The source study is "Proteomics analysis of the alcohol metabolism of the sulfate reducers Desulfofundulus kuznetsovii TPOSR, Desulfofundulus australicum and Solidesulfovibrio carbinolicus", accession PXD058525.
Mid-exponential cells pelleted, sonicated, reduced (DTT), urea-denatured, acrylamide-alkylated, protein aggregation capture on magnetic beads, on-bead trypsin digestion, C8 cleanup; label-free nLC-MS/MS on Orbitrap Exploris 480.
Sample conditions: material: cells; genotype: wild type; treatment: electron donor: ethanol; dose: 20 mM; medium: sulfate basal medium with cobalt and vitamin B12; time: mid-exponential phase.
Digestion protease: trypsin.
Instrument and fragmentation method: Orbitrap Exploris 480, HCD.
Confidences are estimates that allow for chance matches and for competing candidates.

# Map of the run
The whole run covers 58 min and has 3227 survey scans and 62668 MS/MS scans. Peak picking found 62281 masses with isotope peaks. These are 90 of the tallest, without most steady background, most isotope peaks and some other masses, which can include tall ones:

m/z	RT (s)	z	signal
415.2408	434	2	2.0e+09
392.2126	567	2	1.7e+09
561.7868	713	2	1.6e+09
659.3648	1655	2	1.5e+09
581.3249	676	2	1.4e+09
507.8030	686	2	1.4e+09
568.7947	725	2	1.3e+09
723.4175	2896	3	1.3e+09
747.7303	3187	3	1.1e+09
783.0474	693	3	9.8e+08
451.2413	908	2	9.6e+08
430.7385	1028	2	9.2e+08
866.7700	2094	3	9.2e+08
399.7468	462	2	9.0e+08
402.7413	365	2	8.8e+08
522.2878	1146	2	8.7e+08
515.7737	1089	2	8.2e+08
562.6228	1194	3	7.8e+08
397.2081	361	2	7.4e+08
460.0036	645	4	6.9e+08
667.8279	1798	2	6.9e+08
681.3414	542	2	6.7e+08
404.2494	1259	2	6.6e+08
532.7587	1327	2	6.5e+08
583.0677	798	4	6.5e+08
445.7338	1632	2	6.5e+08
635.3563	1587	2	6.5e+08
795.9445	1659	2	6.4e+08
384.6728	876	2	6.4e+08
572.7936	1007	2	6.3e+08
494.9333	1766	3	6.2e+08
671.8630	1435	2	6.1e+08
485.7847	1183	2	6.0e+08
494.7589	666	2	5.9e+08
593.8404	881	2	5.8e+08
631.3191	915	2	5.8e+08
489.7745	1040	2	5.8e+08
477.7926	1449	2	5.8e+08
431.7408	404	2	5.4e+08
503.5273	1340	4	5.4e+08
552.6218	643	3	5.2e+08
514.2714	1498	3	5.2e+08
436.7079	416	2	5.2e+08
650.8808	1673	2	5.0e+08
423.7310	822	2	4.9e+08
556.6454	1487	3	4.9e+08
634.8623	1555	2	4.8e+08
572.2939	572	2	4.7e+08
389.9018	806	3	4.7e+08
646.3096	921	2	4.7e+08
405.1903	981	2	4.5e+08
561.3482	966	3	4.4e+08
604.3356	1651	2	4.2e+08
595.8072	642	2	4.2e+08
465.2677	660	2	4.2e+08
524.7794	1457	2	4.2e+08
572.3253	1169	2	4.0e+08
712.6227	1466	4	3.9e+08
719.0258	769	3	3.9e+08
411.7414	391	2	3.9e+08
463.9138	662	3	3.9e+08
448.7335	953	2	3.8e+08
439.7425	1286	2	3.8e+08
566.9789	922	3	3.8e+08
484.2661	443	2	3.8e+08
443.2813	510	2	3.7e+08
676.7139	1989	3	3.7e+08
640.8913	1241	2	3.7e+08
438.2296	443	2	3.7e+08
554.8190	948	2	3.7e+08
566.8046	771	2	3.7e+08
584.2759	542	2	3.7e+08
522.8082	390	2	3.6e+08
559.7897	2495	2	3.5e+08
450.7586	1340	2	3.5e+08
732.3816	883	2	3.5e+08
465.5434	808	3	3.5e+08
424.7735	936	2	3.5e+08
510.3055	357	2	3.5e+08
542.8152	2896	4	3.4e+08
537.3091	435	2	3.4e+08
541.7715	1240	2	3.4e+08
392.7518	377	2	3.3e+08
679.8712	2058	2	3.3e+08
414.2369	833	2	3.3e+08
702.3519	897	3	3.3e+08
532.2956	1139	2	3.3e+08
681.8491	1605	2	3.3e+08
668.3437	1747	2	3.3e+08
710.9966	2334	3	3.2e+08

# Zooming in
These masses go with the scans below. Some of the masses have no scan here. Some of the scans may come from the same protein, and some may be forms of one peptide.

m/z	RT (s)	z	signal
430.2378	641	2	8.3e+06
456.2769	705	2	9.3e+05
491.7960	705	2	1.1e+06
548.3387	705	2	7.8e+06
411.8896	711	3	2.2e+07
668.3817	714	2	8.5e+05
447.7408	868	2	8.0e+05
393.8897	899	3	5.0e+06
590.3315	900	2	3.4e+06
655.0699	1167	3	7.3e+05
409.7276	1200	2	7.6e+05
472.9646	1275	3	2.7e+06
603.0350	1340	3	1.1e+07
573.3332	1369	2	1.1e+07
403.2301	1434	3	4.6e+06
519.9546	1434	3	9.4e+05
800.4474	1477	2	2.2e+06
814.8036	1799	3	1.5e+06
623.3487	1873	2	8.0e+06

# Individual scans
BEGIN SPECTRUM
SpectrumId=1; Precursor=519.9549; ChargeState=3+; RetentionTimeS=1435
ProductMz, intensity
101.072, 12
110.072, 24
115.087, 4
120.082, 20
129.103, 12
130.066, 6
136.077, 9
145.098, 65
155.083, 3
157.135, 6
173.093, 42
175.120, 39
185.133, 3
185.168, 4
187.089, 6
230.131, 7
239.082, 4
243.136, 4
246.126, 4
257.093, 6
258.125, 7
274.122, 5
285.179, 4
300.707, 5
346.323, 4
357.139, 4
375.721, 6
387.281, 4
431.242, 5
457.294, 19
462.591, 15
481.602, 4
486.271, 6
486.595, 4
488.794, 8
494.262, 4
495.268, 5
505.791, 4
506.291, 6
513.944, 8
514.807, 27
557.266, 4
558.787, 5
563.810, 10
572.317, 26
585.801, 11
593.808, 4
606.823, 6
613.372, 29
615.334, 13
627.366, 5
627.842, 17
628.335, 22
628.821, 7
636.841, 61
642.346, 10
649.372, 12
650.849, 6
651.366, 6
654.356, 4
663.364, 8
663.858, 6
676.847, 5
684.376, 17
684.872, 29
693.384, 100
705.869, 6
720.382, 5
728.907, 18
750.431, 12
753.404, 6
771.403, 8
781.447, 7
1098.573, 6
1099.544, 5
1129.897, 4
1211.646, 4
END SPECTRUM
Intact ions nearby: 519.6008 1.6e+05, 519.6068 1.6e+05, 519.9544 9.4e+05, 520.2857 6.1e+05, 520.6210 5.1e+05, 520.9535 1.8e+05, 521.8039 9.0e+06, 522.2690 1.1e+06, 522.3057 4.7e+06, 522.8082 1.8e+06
Peak annotations: {"175.120": "y1 +R", "300.707": "y4²⁺ +RLR", "457.294": "y7²⁺ +LAE", "514.807": "y8²⁺ +D", "572.317": "y9²⁺ +D", "636.841": "y10²⁺ +E", "693.384": "y11²⁺ +L", "462.591": "y11³⁺", "728.907": "y12²⁺ +A", "486.271": "y12³⁺", "173.093": "b2 +TA", "505.791": "y8-H2O²⁺", "506.291": "y8-NH3²⁺", "563.810": "y9-NH3²⁺", "627.842": "y10-H2O²⁺", "628.335": "y10-NH3²⁺", "684.376": "y11-H2O²⁺", "684.872": "y11-NH3²⁺", "720.382": "y12-NH3²⁺", "155.083": "b2-H2O", "145.098": "a2", "513.944": "precursor-H2O³⁺", "243.136": "int. LE"}
Peptide candidates:
  TALEDDLAERLRR - near certain
Protein: GTPase Der (der, A0A4P6HIC9, Solidesulfovibrio carbinolicus)

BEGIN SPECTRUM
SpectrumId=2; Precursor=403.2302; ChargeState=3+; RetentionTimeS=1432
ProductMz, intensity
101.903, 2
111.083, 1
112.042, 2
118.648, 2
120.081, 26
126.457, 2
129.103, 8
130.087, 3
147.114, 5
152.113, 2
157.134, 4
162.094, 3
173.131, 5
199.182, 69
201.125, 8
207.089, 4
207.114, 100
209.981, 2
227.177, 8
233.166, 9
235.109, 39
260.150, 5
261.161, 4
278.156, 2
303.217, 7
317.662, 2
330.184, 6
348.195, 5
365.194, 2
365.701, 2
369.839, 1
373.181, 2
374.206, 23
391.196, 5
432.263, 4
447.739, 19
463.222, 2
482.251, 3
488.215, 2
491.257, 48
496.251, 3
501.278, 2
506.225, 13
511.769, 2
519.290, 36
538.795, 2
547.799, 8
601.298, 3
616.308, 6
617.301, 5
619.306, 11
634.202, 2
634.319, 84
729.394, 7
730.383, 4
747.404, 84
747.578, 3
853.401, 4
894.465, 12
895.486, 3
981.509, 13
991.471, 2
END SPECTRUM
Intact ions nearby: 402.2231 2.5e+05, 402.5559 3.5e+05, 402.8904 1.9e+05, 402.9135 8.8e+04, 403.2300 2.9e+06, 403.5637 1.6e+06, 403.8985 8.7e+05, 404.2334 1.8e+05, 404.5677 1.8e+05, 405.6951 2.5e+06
Peak annotations: {"147.114": "y1 +K", "303.217": "y2 +R", "152.113": "y2²⁺", "432.263": "y3 +E", "519.290": "y4 +S", "260.150": "y4²⁺", "634.319": "y5 +D", "317.662": "y5²⁺", "747.404": "y6 +L", "374.206": "y6²⁺", "894.465": "y7 +F", "447.739": "y7²⁺", "981.509": "y8 +S", "491.257": "y8²⁺", "547.799": "y9²⁺ +I", "227.177": "b2 +LI", "129.103": "y1-H2O", "130.087": "y1-NH3", "501.278": "y4-H2O", "616.308": "y5-H2O", "617.301": "y5-NH3", "729.394": "y6-H2O", "730.383": "y6-NH3", "482.251": "y8-H2O²⁺", "538.795": "y9-H2O²⁺", "199.182": "a2", "173.131": "int. IS-CO", "201.125": "int. IS", "207.114": "int. SF-CO", "233.166": "int. FL-CO", "235.109": "int. SF", "261.161": "int. FL", "330.184": "int. ISF-H2O", "348.195": "int. ISF", "463.222": "int. SFLD", "488.215": "int. DSER", "120.081": "imm F"}
Peptide candidates:
  LISFLDSERK - near certain
Protein: GTPase Der (der, A0A4P6HIC9, Solidesulfovibrio carbinolicus)

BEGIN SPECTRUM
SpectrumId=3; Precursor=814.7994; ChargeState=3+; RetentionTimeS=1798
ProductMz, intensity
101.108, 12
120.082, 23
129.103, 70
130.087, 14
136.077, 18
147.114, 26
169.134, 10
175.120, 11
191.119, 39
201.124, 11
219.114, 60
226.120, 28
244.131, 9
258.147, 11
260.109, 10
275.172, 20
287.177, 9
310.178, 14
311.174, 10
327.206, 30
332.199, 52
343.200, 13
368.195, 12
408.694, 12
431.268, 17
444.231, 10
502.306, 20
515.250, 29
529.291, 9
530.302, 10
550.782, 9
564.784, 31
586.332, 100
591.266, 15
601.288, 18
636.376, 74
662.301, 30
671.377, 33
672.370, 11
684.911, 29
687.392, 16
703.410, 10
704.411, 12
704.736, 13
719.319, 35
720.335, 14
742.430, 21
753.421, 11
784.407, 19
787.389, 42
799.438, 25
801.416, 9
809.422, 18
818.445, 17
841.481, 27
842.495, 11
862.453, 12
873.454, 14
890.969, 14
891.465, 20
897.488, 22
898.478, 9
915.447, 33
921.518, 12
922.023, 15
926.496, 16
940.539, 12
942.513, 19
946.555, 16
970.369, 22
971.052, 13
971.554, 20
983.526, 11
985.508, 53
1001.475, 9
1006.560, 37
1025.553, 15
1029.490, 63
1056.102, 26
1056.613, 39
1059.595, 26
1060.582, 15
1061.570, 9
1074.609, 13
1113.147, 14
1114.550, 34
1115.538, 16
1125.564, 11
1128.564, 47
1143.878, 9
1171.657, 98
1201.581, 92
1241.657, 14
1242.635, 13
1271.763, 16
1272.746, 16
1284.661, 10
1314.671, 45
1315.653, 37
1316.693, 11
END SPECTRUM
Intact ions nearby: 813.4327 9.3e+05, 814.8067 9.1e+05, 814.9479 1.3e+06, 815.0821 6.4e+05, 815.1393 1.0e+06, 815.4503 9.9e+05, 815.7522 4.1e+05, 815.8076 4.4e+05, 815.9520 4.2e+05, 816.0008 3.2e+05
Peak annotations: {"147.114": "y1 +K", "275.172": "y2 +Q", "818.445": "y7", "946.555": "y8 +K", "1074.609": "y9 +Q", "1171.657": "y10 +P", "586.332": "y10²⁺", "921.518": "y16²⁺", "971.052": "y17²⁺ +V", "1006.560": "y18²⁺ +A", "1056.102": "y19²⁺ +V", "219.114": "b2 +AF", "332.199": "b3 +L", "431.268": "b4 +V", "502.306": "b5 +A", "1059.595": "b10", "530.302": "b10²⁺", "636.376": "b12²⁺ +LV", "684.911": "b13²⁺ +P", "129.103": "y1-H2O", "130.087": "y1-NH3", "258.147": "y2-NH3", "801.416": "y7-NH3", "529.291": "y9-NH3²⁺", "191.119": "a2", "101.108": "imm K", "120.082": "imm F", "922.023": "y16²⁺ 13C", "971.554": "y17²⁺ 13C"}
Peptide candidates:
  AFLVAVNKTDLVPQKDMLALQK - near certain
Protein: GTPase Der (der, A0A4P6HIC9, Solidesulfovibrio carbinolicus)

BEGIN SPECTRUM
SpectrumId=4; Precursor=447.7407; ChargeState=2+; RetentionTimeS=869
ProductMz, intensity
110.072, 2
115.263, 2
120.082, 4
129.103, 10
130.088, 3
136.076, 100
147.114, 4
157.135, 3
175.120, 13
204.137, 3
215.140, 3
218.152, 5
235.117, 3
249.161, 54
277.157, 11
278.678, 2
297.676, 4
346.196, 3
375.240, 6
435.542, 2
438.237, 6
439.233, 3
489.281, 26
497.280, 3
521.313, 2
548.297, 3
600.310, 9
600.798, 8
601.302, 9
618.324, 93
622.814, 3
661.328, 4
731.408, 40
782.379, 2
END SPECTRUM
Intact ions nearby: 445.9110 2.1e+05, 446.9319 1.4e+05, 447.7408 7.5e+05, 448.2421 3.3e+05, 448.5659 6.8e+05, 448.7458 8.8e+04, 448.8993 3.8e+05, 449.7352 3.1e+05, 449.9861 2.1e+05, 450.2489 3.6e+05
Peak annotations: {"175.120": "y1 +R", "375.240": "y3 +SL", "489.281": "y4 +N", "618.324": "y5 +E", "731.408": "y6 +L", "277.157": "b2 +YL", "600.310": "y5-H2O", "601.302": "y5-NH3", "249.161": "a2", "136.076": "imm Y"}
Peptide candidates:
  YLENSLR - very likely
Protein: GTPase Der (der, A0A4P6HIC9, Solidesulfovibrio carbinolicus)

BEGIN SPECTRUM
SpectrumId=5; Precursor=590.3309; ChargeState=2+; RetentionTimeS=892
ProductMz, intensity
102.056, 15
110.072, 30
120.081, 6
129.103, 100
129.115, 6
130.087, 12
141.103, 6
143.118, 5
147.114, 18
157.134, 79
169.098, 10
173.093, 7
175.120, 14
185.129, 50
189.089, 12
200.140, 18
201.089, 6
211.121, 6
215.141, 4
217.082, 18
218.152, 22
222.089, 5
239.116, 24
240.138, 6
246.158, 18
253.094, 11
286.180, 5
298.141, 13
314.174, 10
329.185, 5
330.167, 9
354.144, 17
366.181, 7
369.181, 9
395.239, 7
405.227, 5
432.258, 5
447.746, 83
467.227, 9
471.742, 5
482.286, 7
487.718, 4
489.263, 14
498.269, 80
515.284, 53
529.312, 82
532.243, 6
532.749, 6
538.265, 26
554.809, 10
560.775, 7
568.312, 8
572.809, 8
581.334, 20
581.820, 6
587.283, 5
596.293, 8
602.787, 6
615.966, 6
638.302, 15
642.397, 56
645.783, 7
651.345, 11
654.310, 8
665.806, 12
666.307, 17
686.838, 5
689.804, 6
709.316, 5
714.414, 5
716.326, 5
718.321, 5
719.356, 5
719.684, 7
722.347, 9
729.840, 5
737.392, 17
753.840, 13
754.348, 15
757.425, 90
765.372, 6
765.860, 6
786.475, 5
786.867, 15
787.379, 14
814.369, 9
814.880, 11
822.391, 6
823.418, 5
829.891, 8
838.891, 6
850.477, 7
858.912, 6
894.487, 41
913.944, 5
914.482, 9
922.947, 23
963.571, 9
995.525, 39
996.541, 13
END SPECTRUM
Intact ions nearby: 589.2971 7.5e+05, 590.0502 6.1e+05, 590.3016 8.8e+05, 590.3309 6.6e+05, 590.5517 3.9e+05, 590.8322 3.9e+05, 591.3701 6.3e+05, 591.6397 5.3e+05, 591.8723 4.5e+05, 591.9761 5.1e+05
Peak annotations: {"175.120": "y1 +R", "432.258": "y4 +GVT", "529.312": "y5 +P", "642.397": "y6 +L", "757.425": "y7 +D", "894.487": "y8 +H", "447.746": "y8²⁺", "995.525": "y9 +T", "498.269": "y9²⁺", "554.809": "y10²⁺ +I", "185.129": "b2 +AI", "286.180": "b3 +T", "538.265": "b5 +HD", "651.345": "b6 +L", "489.263": "y9-H2O²⁺", "405.227": "b4-H2O", "157.134": "a2", "581.820": "precursor-NH3²⁺", "211.121": "int. TH-CO", "215.141": "int. IT", "239.116": "int. TH", "253.094": "int. HD", "354.144": "int. THD", "366.181": "int. HDL", "467.227": "int. ITHD", "110.072": "imm H", "129.115": "imm R"}
Peptide candidates:
  AITHDLPGVTR - near certain
Protein: GTPase Der (der, A0A4P6HIC9, Solidesulfovibrio carbinolicus)

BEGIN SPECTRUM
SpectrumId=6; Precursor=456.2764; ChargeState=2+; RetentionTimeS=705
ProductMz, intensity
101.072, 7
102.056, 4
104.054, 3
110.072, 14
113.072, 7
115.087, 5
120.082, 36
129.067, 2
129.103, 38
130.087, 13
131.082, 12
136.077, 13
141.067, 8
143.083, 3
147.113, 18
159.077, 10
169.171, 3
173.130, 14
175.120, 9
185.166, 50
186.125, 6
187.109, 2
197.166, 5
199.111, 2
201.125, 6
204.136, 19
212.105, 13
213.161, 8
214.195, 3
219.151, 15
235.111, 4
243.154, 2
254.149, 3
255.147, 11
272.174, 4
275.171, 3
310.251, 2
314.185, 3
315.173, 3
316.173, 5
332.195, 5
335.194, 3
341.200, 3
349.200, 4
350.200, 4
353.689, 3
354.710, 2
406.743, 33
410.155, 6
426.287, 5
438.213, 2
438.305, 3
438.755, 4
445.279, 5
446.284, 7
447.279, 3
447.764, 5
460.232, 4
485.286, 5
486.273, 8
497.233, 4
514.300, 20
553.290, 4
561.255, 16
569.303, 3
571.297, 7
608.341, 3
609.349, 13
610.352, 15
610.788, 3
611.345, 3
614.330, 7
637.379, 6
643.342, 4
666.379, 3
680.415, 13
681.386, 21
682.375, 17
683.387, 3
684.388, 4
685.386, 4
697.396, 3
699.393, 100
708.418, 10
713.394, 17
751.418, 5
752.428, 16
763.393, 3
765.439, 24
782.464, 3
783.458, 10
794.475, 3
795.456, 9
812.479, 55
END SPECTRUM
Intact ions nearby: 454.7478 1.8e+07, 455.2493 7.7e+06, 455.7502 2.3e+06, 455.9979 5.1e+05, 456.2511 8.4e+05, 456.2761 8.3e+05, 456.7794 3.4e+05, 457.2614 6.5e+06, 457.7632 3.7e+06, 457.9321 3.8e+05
Peak annotations: {"147.113": "y1 +K", "204.136": "y2 +G", "275.171": "y3 +A", "486.273": "y5 +PN", "699.393": "y7 +GR", "350.200": "y7²⁺", "812.479": "y8 +L", "406.743": "y8²⁺", "213.161": "b2 +VL", "426.287": "b4 +GR", "637.379": "b6 +PN", "708.418": "b7 +A", "354.710": "b7²⁺", "765.439": "b8 +G", "129.103": "y1-H2O", "130.087": "y1-NH3", "186.125": "y2-H2O", "187.109": "y2-NH3", "682.375": "y7-NH3", "795.456": "y8-NH3", "185.166": "a2", "447.764": "precursor-NH3²⁺", "101.072": "int. AG-CO", "129.067": "int. AG", "212.105": "int. PN"}
Peptide candidates:
  VLGRPNAGK - near certain
Protein: GTPase Der (der, A0A4P6HIC9, Solidesulfovibrio carbinolicus)

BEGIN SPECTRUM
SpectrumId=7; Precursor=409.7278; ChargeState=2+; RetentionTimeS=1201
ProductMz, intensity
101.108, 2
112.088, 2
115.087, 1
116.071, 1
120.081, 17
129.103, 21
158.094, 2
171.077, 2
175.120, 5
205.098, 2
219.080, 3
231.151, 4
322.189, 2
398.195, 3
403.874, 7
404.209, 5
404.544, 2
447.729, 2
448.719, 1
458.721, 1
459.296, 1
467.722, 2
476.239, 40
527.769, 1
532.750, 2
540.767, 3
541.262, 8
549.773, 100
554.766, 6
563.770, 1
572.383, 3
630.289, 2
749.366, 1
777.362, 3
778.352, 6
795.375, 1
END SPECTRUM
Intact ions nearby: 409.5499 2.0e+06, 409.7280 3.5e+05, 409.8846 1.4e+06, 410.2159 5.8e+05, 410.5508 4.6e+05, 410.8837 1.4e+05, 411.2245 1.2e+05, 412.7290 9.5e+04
Peak annotations: {"459.296": "y4", "572.383": "y5 +L", "129.103": "y1-H2O", "219.080": "a2", "101.108": "imm K"}
Peptide candidates:
  DMLALQK - toss-up
Protein: GTPase Der (der, A0A4P6HIC9, Solidesulfovibrio carbinolicus), if the peptide is right

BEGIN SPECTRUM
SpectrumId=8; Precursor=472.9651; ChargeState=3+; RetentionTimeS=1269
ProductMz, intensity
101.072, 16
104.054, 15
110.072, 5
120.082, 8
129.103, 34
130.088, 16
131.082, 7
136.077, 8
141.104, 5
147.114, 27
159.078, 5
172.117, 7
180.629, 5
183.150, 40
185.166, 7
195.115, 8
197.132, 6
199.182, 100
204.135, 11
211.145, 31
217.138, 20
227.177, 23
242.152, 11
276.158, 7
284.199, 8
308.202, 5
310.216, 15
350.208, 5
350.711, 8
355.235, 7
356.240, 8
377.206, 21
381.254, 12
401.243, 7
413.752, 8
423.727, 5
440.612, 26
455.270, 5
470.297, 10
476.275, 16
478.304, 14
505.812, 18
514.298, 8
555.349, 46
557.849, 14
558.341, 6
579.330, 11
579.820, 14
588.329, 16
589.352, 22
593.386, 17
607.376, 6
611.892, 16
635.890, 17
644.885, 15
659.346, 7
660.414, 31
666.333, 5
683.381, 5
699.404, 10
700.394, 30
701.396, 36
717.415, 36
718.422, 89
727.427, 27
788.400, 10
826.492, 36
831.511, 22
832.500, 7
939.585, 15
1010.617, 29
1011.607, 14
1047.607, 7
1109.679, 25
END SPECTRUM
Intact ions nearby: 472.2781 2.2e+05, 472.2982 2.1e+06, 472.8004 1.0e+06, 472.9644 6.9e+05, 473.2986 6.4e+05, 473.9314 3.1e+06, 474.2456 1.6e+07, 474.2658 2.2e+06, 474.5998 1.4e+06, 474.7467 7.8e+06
Peak annotations: {"147.114": "y1 +K", "204.135": "y2 +G", "514.298": "y5 +PNV", "727.427": "y7 +GR", "826.492": "y8 +V", "413.752": "y8²⁺", "939.585": "y9 +I", "470.297": "y9²⁺", "1010.617": "y10 +A", "505.812": "y10²⁺", "1109.679": "y11 +V", "555.349": "y11²⁺", "611.892": "y12²⁺ +I", "660.414": "y13²⁺ +P", "440.612": "y13³⁺", "195.115": "b2 +PP", "308.202": "b3 +I", "478.304": "b5 +VA", "557.849": "b11²⁺", "607.376": "b12²⁺ +V", "635.890": "b13²⁺ +G", "129.103": "y1-H2O", "130.088": "y1-NH3", "284.199": "int. IVA", "310.216": "int. PIV", "381.254": "int. PIVA"}
Peptide candidates:
  PPIVAIVGRPNVGK - near certain
Protein: GTPase Der (der, A0A4P6HIC9, Solidesulfovibrio carbinolicus)
Looks chimeric with: LIQLVTEK/2 at m/z 472.30, with b2 227.177, y2 276.158, b3 355.235, y3 377.206, y4 476.275, y6 717.415

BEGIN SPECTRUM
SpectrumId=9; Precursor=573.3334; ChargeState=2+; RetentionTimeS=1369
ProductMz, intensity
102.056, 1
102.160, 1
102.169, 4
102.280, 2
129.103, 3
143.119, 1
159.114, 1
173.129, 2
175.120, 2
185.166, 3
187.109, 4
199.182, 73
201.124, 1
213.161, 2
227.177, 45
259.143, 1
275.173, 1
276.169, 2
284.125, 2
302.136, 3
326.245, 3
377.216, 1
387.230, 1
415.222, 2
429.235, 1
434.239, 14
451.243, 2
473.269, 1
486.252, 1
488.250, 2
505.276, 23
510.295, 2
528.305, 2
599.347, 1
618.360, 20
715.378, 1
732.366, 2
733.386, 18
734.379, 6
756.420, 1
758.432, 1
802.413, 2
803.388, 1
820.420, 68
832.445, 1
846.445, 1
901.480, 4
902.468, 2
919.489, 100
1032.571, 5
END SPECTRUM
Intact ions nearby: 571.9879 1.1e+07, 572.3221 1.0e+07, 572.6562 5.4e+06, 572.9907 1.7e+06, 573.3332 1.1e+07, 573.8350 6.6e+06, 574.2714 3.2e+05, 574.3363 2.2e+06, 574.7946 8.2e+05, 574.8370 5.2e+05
Peak annotations: {"175.120": "y1 +R", "276.169": "y2 +T", "377.216": "y3 +T", "434.239": "y4 +G", "505.276": "y5 +A", "618.360": "y6 +I", "733.386": "y7 +D", "820.420": "y8 +S", "919.489": "y9 +V", "1032.571": "y10 +I", "227.177": "b2 +LI", "326.245": "b3 +V", "528.305": "b5 +SD", "259.143": "y2-NH3", "488.250": "y5-NH3", "715.378": "y7-H2O", "802.413": "y8-H2O", "803.388": "y8-NH3", "901.480": "y9-H2O", "902.468": "y9-NH3", "451.243": "y9-H2O²⁺", "510.295": "b5-H2O", "199.182": "a2", "159.114": "int. VS-CO", "185.166": "int. IV-CO", "187.109": "int. VS", "213.161": "int. IV", "284.125": "int. VSD-H2O", "302.136": "int. VSD", "415.222": "int. IVSD"}
Peptide candidates:
  LIVSDIAGTTR - near certain
Protein: GTPase Der (der, A0A4P6HIC9, Solidesulfovibrio carbinolicus)

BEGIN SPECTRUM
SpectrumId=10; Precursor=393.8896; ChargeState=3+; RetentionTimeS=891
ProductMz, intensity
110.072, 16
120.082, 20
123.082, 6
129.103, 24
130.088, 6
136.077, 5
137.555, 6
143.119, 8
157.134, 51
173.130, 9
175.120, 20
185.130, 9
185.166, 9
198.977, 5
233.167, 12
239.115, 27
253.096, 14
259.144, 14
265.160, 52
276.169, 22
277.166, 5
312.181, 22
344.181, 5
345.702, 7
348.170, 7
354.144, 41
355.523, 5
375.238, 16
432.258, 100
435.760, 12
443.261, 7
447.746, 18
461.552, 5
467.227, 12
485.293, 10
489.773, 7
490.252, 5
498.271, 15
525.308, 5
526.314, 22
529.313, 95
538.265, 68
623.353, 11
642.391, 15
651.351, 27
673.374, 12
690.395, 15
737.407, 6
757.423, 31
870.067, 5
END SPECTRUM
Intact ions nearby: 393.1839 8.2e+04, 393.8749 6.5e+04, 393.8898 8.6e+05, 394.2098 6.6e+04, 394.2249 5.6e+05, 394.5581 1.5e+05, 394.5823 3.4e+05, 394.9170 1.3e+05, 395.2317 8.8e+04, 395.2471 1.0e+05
Same neutral mass as scan 5, in a different charge state and at about the same time. Shared peaks include that scan's b5, b6, y1, y4, y5, y7, y8²⁺ and y9²⁺.
Peak annotations: {"175.120": "y1 +R", "276.169": "y2 +T", "375.238": "y3 +V", "432.258": "y4 +G", "529.313": "y5 +P", "265.160": "y5²⁺", "757.423": "y7 +DL", "447.746": "y8²⁺ +H", "498.271": "y9²⁺ +T", "185.130": "b2 +AI", "538.265": "b5 +THD", "651.351": "b6 +L", "259.144": "y2-NH3", "157.134": "a2", "623.353": "a6", "239.115": "int. TH", "253.096": "int. HD", "354.144": "int. THD", "467.227": "int. ITHD", "110.072": "imm H"}
Peptide candidates:
  AITHDLPGVTR - near certain
Protein: GTPase Der (der, A0A4P6HIC9, Solidesulfovibrio carbinolicus)

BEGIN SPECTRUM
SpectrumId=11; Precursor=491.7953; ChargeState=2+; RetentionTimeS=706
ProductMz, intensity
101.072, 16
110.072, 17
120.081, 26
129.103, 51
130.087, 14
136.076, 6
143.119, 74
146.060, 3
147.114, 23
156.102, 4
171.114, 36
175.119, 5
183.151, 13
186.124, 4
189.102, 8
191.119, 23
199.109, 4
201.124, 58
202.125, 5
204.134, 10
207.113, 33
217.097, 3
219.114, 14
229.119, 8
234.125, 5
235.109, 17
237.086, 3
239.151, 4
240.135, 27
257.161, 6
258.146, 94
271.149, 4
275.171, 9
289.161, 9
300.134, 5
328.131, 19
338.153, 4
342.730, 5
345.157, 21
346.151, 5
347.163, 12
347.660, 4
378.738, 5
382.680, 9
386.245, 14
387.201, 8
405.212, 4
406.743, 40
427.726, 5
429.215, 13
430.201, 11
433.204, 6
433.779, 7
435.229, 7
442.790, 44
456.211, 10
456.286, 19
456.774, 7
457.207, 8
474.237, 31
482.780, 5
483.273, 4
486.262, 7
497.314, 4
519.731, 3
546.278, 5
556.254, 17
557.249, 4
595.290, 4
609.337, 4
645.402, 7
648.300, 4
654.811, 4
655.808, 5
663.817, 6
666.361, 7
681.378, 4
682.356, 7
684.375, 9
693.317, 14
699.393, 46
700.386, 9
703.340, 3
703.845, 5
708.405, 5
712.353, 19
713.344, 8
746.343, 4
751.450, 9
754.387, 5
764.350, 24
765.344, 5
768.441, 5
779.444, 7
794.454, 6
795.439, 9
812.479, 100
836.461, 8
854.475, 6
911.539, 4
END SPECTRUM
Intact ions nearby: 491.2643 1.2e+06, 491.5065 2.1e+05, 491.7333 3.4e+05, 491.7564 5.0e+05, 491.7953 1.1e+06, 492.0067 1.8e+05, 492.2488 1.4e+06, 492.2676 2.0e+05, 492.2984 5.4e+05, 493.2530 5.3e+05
Relative to scan 6, the neutral mass is about 71.04 Da heavier. The two peak together, so the shorter may have broken off the longer in the ion source. Shared peaks include scan 6's y1, y2, y3, y5, y7, y8 and y8²⁺. Moved by the same mass: scan 6's b4 to 497.314 (b5 here), b6 to 708.405 (b7 here), b7 to 779.444 (b8 here), b8 to 836.461 (b9 here).
Peak annotations: {"147.114": "y1 +K", "204.134": "y2 +G", "275.171": "y3 +A", "486.262": "y5 +PN", "699.393": "y7 +GR", "812.479": "y8 +L", "406.743": "y8²⁺", "911.539": "y9 +V", "171.114": "b2 +AV", "497.314": "b5 +LGR", "708.405": "b7 +PN", "779.444": "b8 +A", "836.461": "b9 +G", "129.103": "y1-H2O", "130.087": "y1-NH3", "186.124": "y2-H2O", "257.161": "y3-H2O", "258.146": "y3-NH3", "682.356": "y7-NH3", "795.439": "y8-NH3", "143.119": "a2", "482.780": "precursor-H2O²⁺", "483.273": "precursor-NH3²⁺"}
Peptide candidates:
  AVLGRPNAGK - near certain
Protein: GTPase Der (der, A0A4P6HIC9, Solidesulfovibrio carbinolicus)

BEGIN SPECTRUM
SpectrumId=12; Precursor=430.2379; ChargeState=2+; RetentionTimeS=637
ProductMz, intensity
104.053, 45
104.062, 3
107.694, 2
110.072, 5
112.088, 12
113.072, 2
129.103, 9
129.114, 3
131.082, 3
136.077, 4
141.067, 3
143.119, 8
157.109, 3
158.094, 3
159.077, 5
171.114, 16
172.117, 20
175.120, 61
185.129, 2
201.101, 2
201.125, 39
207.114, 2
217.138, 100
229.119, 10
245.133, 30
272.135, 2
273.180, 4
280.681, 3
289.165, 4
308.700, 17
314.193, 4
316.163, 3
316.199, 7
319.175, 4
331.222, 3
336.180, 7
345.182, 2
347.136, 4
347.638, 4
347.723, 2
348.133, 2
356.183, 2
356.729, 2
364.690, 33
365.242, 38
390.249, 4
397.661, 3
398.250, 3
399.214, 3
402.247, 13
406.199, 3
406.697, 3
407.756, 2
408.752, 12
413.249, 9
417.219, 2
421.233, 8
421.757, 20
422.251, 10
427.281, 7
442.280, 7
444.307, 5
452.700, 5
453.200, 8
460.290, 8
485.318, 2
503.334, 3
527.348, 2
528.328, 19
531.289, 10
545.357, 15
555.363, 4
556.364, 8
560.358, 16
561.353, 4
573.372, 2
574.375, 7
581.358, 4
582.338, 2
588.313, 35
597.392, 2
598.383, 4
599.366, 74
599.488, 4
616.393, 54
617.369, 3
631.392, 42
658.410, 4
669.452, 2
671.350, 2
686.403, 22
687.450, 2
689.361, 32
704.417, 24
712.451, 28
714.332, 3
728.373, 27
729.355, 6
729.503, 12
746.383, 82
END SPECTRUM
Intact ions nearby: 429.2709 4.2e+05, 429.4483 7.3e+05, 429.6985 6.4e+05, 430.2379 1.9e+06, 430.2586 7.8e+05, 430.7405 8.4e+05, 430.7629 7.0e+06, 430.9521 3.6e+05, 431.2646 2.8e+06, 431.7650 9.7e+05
Peak annotations: {"175.120": "y1 +R", "289.165": "y2 +N", "402.247": "y3 +L", "531.289": "y4 +E", "588.313": "y5 +G", "689.361": "y6 +T", "345.182": "y6²⁺", "746.383": "y7 +G", "171.114": "b2 +IG", "157.109": "y1-H2O", "158.094": "y1-NH3", "272.135": "y2-NH3", "671.350": "y6-H2O", "336.180": "y6-H2O²⁺", "728.373": "y7-H2O", "729.355": "y7-NH3", "364.690": "y7-H2O²⁺", "143.119": "a2", "421.233": "precursor-H2O²⁺", "112.088": "imm R-NH3", "129.114": "imm R"}
Peptide candidates:
  IGTGELNR - near certain
Protein: GTPase Der (der, A0A4P6HIC9, Solidesulfovibrio carbinolicus)

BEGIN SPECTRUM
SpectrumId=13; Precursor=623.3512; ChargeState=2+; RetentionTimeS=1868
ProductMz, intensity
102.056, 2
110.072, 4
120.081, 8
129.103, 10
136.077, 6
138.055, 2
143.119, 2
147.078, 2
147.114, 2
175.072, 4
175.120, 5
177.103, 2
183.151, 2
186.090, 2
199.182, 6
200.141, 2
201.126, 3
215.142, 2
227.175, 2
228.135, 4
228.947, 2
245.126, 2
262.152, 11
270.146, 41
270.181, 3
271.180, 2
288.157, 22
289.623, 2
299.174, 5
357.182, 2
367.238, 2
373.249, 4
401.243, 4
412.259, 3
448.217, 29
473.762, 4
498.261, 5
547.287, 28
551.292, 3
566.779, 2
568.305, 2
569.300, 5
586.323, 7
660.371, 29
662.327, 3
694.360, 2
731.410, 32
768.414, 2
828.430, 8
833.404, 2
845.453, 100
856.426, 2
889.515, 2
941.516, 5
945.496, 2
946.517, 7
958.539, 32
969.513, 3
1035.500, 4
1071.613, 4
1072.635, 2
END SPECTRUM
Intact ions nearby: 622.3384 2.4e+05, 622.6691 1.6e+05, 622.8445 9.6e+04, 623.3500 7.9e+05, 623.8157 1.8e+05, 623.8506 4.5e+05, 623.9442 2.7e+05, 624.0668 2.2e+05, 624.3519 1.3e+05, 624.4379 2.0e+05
Peak annotations: {"175.120": "y1 +R", "262.152": "y2 +S", "448.217": "y4 +GE", "547.287": "y5 +V", "660.371": "y6 +L", "731.410": "y7 +A", "845.453": "y8 +N", "958.539": "y9 +I", "1071.613": "y10 +L", "175.072": "b2 +SS", "288.157": "b3 +L", "401.243": "b4 +I", "586.323": "b6 +NA", "245.126": "y2-NH3", "828.430": "y8-NH3", "941.516": "y9-NH3", "270.146": "b3-H2O", "498.261": "b5-NH3", "569.300": "b6-NH3", "147.078": "a2", "373.249": "a4", "186.090": "int. NA", "199.182": "int. LI-CO", "200.141": "int. IN-CO", "201.126": "int. SL", "227.175": "int. LI", "228.135": "int. IN", "270.181": "int. LVG", "299.174": "int. INA", "412.259": "int. LINA", "102.056": "imm E"}
Peptide candidates:
  SSLINALVGESR - very likely
Protein: GTPase Der (der, A0A4P6HIC9, Solidesulfovibrio carbinolicus)

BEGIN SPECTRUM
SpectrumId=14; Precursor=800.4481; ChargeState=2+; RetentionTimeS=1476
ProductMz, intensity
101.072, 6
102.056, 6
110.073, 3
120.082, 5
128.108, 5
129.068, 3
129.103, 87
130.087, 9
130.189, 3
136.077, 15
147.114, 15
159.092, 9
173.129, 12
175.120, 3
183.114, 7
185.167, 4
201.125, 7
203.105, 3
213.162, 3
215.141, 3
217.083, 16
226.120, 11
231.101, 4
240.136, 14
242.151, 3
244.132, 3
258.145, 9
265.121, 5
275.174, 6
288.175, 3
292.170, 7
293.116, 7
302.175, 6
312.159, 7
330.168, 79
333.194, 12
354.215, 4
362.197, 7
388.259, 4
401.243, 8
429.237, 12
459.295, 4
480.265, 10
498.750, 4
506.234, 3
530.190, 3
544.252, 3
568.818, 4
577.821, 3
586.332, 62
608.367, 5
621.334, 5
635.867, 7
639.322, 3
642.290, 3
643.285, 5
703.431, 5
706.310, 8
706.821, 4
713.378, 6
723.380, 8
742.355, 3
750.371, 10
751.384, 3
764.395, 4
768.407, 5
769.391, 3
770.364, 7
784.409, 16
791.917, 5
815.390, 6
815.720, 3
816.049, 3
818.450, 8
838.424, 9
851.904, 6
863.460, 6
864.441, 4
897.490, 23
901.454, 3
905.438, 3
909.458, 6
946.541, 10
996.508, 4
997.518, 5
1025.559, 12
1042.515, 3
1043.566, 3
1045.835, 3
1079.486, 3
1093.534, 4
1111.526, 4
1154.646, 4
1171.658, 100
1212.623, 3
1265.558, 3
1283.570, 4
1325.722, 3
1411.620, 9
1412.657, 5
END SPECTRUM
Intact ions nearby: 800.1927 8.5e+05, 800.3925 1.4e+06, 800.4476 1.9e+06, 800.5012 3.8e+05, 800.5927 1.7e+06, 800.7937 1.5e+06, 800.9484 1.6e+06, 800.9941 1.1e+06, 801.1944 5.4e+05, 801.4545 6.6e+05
Against scan 3, this peptide measures about 842.49 Da lighter. Shared peaks include that scan's y1, y2, y7, y8, y10 and y10²⁺.
Peak annotations: {"147.114": "y1 +K", "275.174": "y2 +Q", "388.259": "y3 +L", "459.295": "y4 +A", "818.450": "y7 +DML", "946.541": "y8 +K", "1171.658": "y10 +PQ", "586.332": "y10²⁺", "635.867": "y11²⁺ +V", "217.083": "b2 +TD", "330.168": "b3 +L", "429.237": "b4 +V", "1325.722": "b12", "129.103": "y1-H2O", "130.087": "y1-NH3", "258.145": "y2-NH3", "577.821": "y10-NH3²⁺", "312.159": "b3-H2O", "302.175": "a3", "401.243": "a4", "185.167": "int. LV-CO", "213.162": "int. LV", "226.120": "int. PQ", "242.151": "int. LQ", "244.132": "int. KD", "354.215": "int. PQK", "101.072": "imm Q"}
Peptide candidates:
  TDLVPQKDMLALQK - near certain
Protein: GTPase Der (der, A0A4P6HIC9, Solidesulfovibrio carbinolicus)

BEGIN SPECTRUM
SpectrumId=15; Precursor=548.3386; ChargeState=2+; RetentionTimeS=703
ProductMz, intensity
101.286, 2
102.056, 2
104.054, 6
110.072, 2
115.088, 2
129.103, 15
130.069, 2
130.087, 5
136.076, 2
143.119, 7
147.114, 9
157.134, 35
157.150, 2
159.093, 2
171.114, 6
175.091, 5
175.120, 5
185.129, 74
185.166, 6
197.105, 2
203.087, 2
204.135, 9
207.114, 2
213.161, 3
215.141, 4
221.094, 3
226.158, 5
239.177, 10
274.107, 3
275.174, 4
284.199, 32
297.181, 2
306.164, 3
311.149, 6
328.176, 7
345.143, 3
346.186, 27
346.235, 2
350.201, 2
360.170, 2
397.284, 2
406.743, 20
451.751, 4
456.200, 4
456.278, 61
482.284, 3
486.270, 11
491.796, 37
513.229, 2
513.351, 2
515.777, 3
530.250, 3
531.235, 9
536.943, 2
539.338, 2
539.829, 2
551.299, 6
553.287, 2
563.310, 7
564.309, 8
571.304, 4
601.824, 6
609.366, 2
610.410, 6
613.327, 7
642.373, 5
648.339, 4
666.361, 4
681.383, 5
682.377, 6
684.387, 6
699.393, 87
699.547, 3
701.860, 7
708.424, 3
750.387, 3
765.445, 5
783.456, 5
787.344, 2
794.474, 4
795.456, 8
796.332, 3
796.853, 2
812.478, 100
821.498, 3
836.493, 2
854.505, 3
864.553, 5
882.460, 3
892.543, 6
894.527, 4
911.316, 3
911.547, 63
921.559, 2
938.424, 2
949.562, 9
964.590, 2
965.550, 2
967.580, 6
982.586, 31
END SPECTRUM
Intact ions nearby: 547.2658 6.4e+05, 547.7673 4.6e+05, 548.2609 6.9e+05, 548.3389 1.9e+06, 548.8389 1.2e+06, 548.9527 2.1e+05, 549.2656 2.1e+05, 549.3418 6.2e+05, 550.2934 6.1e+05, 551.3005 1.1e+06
Relative to scan 11, this peptide measures about 113.09 Da heavier. The two peak together, so the shorter may have broken off the longer in the ion source. Shared peaks include that scan's y1, y2, y3, y5, y7, y8, y8²⁺ and y9. Shifted by that mass: scan 11's b2 to 284.199 (b3 here), b5 to 610.410 (b6 here), b7 to 821.498 (b8 here), b8 to 892.543 (b9 here), b9 to 949.562 (b10 here).
Peak annotations: {"147.114": "y1 +K", "204.135": "y2 +G", "275.174": "y3 +A", "486.270": "y5 +PN", "642.373": "y6 +R", "699.393": "y7 +G", "350.201": "y7²⁺", "812.478": "y8 +L", "406.743": "y8²⁺", "911.547": "y9 +V", "456.278": "y9²⁺", "982.586": "y10 +A", "491.796": "y10²⁺", "185.129": "b2 +LA", "284.199": "b3 +V", "397.284": "b4 +L", "610.410": "b6 +GR", "821.498": "b8 +PN", "892.543": "b9 +A", "949.562": "b10 +G", "129.103": "y1-H2O", "130.087": "y1-NH3", "795.456": "y8-NH3", "894.527": "y9-NH3", "157.134": "a2", "864.553": "a9", "539.338": "precursor-H2O²⁺", "539.829": "precursor-NH3²⁺", "143.119": "int. AV-CO", "171.114": "int. AV", "185.166": "int. VL-CO", "213.161": "int. VL"}
Peptide candidates:
  LAVLGRPNAGK - near certain
Protein: GTPase Der (der, A0A4P6HIC9, Solidesulfovibrio carbinolicus)

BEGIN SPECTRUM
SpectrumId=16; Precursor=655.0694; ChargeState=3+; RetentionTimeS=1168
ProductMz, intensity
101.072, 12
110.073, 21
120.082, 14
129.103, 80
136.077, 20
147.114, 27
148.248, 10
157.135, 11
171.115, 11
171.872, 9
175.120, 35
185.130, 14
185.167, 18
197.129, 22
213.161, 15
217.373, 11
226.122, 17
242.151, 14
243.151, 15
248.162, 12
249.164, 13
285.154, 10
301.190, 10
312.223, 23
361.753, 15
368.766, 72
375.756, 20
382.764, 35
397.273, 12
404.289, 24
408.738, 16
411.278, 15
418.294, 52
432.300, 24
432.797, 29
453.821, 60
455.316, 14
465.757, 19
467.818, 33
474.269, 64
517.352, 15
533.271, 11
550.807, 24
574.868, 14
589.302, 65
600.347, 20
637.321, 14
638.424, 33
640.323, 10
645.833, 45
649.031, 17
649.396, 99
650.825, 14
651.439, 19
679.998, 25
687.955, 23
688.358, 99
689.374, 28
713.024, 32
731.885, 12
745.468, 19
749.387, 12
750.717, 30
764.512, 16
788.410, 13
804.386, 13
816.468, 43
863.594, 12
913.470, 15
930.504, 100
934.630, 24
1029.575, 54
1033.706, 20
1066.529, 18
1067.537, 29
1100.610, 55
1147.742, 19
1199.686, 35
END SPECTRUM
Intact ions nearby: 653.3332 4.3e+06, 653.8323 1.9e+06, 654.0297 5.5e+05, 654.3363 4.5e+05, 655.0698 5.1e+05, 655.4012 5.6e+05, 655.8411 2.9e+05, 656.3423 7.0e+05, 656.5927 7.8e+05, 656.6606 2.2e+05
Peak annotations: {"175.120": "y1 +R", "474.269": "y4 +GLE", "589.302": "y5 +D", "688.358": "y6 +V", "816.468": "y7 +K", "408.738": "y7²⁺", "930.504": "y8 +N", "465.757": "y8²⁺", "1029.575": "y9 +V", "1100.610": "y10 +A", "550.807": "y10²⁺", "1199.686": "y11 +V", "600.347": "y11²⁺", "455.316": "b4", "651.439": "b6 +PV", "764.512": "b7 +I", "382.764": "b7²⁺", "863.594": "b8 +V", "432.300": "b8²⁺", "934.630": "b9 +A", "467.818": "b9²⁺", "1033.706": "b10 +V", "517.352": "b10²⁺", "1147.742": "b11 +N", "638.424": "b12²⁺ +K", "687.955": "b13²⁺ +V", "745.468": "b14²⁺ +D", "913.470": "y8-NH3", "649.396": "precursor-NH3³⁺", "171.115": "int. LG", "185.167": "int. VI-CO", "197.129": "int. PV", "213.161": "int. VI"}
Peptide candidates:
  RLGKPVIVAVNKVDGLER - near certain
Protein: GTPase Der (der, A0A4P6HIC9, Solidesulfovibrio carbinolicus)

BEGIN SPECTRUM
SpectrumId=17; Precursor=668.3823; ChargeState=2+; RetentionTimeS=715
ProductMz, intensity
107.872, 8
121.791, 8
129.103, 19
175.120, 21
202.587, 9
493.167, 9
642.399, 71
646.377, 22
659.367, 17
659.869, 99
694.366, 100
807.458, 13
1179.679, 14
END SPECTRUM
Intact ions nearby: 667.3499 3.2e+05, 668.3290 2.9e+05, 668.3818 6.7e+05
Against scan 5, the neutral mass is about 156.10 Da heavier. The peaks in common include that scan's y1 and y6. Shifted by that mass: that scan's b5 to 694.366 (b6 here), b6 to 807.458 (b7 here).
Peak annotations: {"175.120": "y1 +R", "642.399": "y6", "694.366": "b6", "807.458": "b7 +L", "659.367": "precursor-H2O²⁺", "659.869": "precursor-NH3²⁺"}
Peptide candidates:
  RAITHDLPGVTR - very likely
Protein: GTPase Der (der, A0A4P6HIC9, Solidesulfovibrio carbinolicus)

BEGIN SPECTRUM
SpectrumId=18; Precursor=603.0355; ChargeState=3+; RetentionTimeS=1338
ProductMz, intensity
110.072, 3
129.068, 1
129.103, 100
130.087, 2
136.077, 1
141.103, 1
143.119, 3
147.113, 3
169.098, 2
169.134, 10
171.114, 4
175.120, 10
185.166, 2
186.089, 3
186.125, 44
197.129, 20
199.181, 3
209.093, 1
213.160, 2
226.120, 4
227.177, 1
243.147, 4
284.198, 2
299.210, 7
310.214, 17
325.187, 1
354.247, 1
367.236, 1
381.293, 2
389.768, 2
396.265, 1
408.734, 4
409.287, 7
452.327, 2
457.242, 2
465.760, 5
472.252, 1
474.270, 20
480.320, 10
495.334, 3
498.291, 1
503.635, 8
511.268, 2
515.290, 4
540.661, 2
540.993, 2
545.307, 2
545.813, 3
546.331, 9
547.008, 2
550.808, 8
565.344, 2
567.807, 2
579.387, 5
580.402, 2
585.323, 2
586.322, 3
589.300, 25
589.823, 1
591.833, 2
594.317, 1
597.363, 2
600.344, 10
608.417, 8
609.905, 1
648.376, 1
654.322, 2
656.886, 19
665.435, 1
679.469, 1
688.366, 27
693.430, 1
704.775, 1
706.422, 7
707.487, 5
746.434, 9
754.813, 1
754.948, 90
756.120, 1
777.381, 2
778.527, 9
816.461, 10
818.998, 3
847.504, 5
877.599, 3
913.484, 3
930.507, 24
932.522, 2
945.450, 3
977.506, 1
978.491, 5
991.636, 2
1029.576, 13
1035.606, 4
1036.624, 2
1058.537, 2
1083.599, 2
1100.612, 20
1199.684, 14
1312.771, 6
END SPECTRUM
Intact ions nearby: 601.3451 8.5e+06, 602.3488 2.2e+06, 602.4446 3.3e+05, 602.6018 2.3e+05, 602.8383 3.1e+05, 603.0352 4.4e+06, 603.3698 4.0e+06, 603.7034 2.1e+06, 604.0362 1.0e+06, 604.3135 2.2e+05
Relative to scan 16, this peptide measures about 156.10 Da lighter. Shared peaks include scan 16's y7²⁺, y8, y8²⁺, y9, y10, y10²⁺, y11 and y11²⁺. Shifted by that mass, divided by the ion's charge: scan 16's b4 to 299.210 (b3 here), b6 to 495.334 (b5 here), b7 to 608.417 (b6 here), b8 to 707.487 (b7 here), b8²⁺ to 354.247 (b7²⁺ here).
Peak annotations: {"175.120": "y1 +R", "474.270": "y4 +GLE", "589.300": "y5 +D", "688.366": "y6 +V", "816.461": "y7 +K", "408.734": "y7²⁺", "930.507": "y8 +N", "465.760": "y8²⁺", "1029.576": "y9 +V", "515.290": "y9²⁺", "1100.612": "y10 +A", "550.808": "y10²⁺", "1199.684": "y11 +V", "600.344": "y11²⁺", "1312.771": "y12 +I", "656.886": "y12²⁺", "706.422": "y13²⁺ +V", "754.948": "y14²⁺ +P", "503.635": "y14³⁺", "818.998": "y15²⁺ +K", "546.331": "y15³⁺", "847.504": "y16²⁺ +G", "565.344": "y16³⁺", "171.114": "b2 +LG", "299.210": "b3 +K", "396.265": "b4 +P", "495.334": "b5 +V", "608.417": "b6 +I", "707.487": "b7 +V", "354.247": "b7²⁺", "778.527": "b8 +A", "389.768": "b8²⁺", "877.599": "b9 +V", "991.636": "b10 +N", "609.905": "b12²⁺ +KV", "457.242": "y4-NH3", "913.484": "y8-NH3", "1083.599": "y10-NH3", "591.833": "y11-NH3²⁺", "648.376": "y12-NH3²⁺", "746.434": "y14-NH3²⁺", "141.103": "b3-H2O²⁺", "143.119": "a2", "597.363": "precursor-NH3³⁺", "169.134": "int. PV-CO", "185.166": "int. VI-CO", "186.125": "int. GK", "197.129": "int. PV", "213.160": "int. VI", "243.147": "int. NK", "284.198": "int. IVA", "310.214": "int. PVI", "409.287": "int. PVIV", "480.320": "int. PVIVA", "579.387": "int. PVIVAV"}
Peptide candidates:
  LGKPVIVAVNKVDGLER - near certain
Protein: GTPase Der (der, A0A4P6HIC9, Solidesulfovibrio carbinolicus)

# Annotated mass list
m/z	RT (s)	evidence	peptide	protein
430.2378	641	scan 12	IGTGELNR	der
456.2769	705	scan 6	VLGRPNAGK	der
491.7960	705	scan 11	AVLGRPNAGK	der
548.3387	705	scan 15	LAVLGRPNAGK	der
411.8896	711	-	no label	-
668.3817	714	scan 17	RAITHDLPGVTR	der
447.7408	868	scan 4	YLENSLR	der
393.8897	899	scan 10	AITHDLPGVTR	der
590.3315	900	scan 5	AITHDLPGVTR	der
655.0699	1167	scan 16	RLGKPVIVAVNKVDGLER	der
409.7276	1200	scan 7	DMLALQK (uncertain)	der, if the peptide is right
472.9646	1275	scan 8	PPIVAIVGRPNVGK	der
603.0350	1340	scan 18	LGKPVIVAVNKVDGLER	der
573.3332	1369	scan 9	LIVSDIAGTTR	der
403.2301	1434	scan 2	LISFLDSERK	der
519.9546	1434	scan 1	TALEDDLAERLRR	der
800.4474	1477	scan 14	TDLVPQKDMLALQK	der
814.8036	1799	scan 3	AFLVAVNKTDLVPQKDMLALQK	der
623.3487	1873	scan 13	SSLINALVGESR	der

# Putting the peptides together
- Scans 1, 2, 3, 4, 5, 6, 8, 9, 10, 11, 12, 13, 14, 15, 16, 17 and 18: 16 peptides of GTPase Der (der, A0A4P6HIC9, Solidesulfovibrio carbinolicus). These scans cover residues 2-15, 27-38, 97-126, 182-215, 282-313, 356-363 and 414-420 of its 444 residues. Scan 7 may belong here too.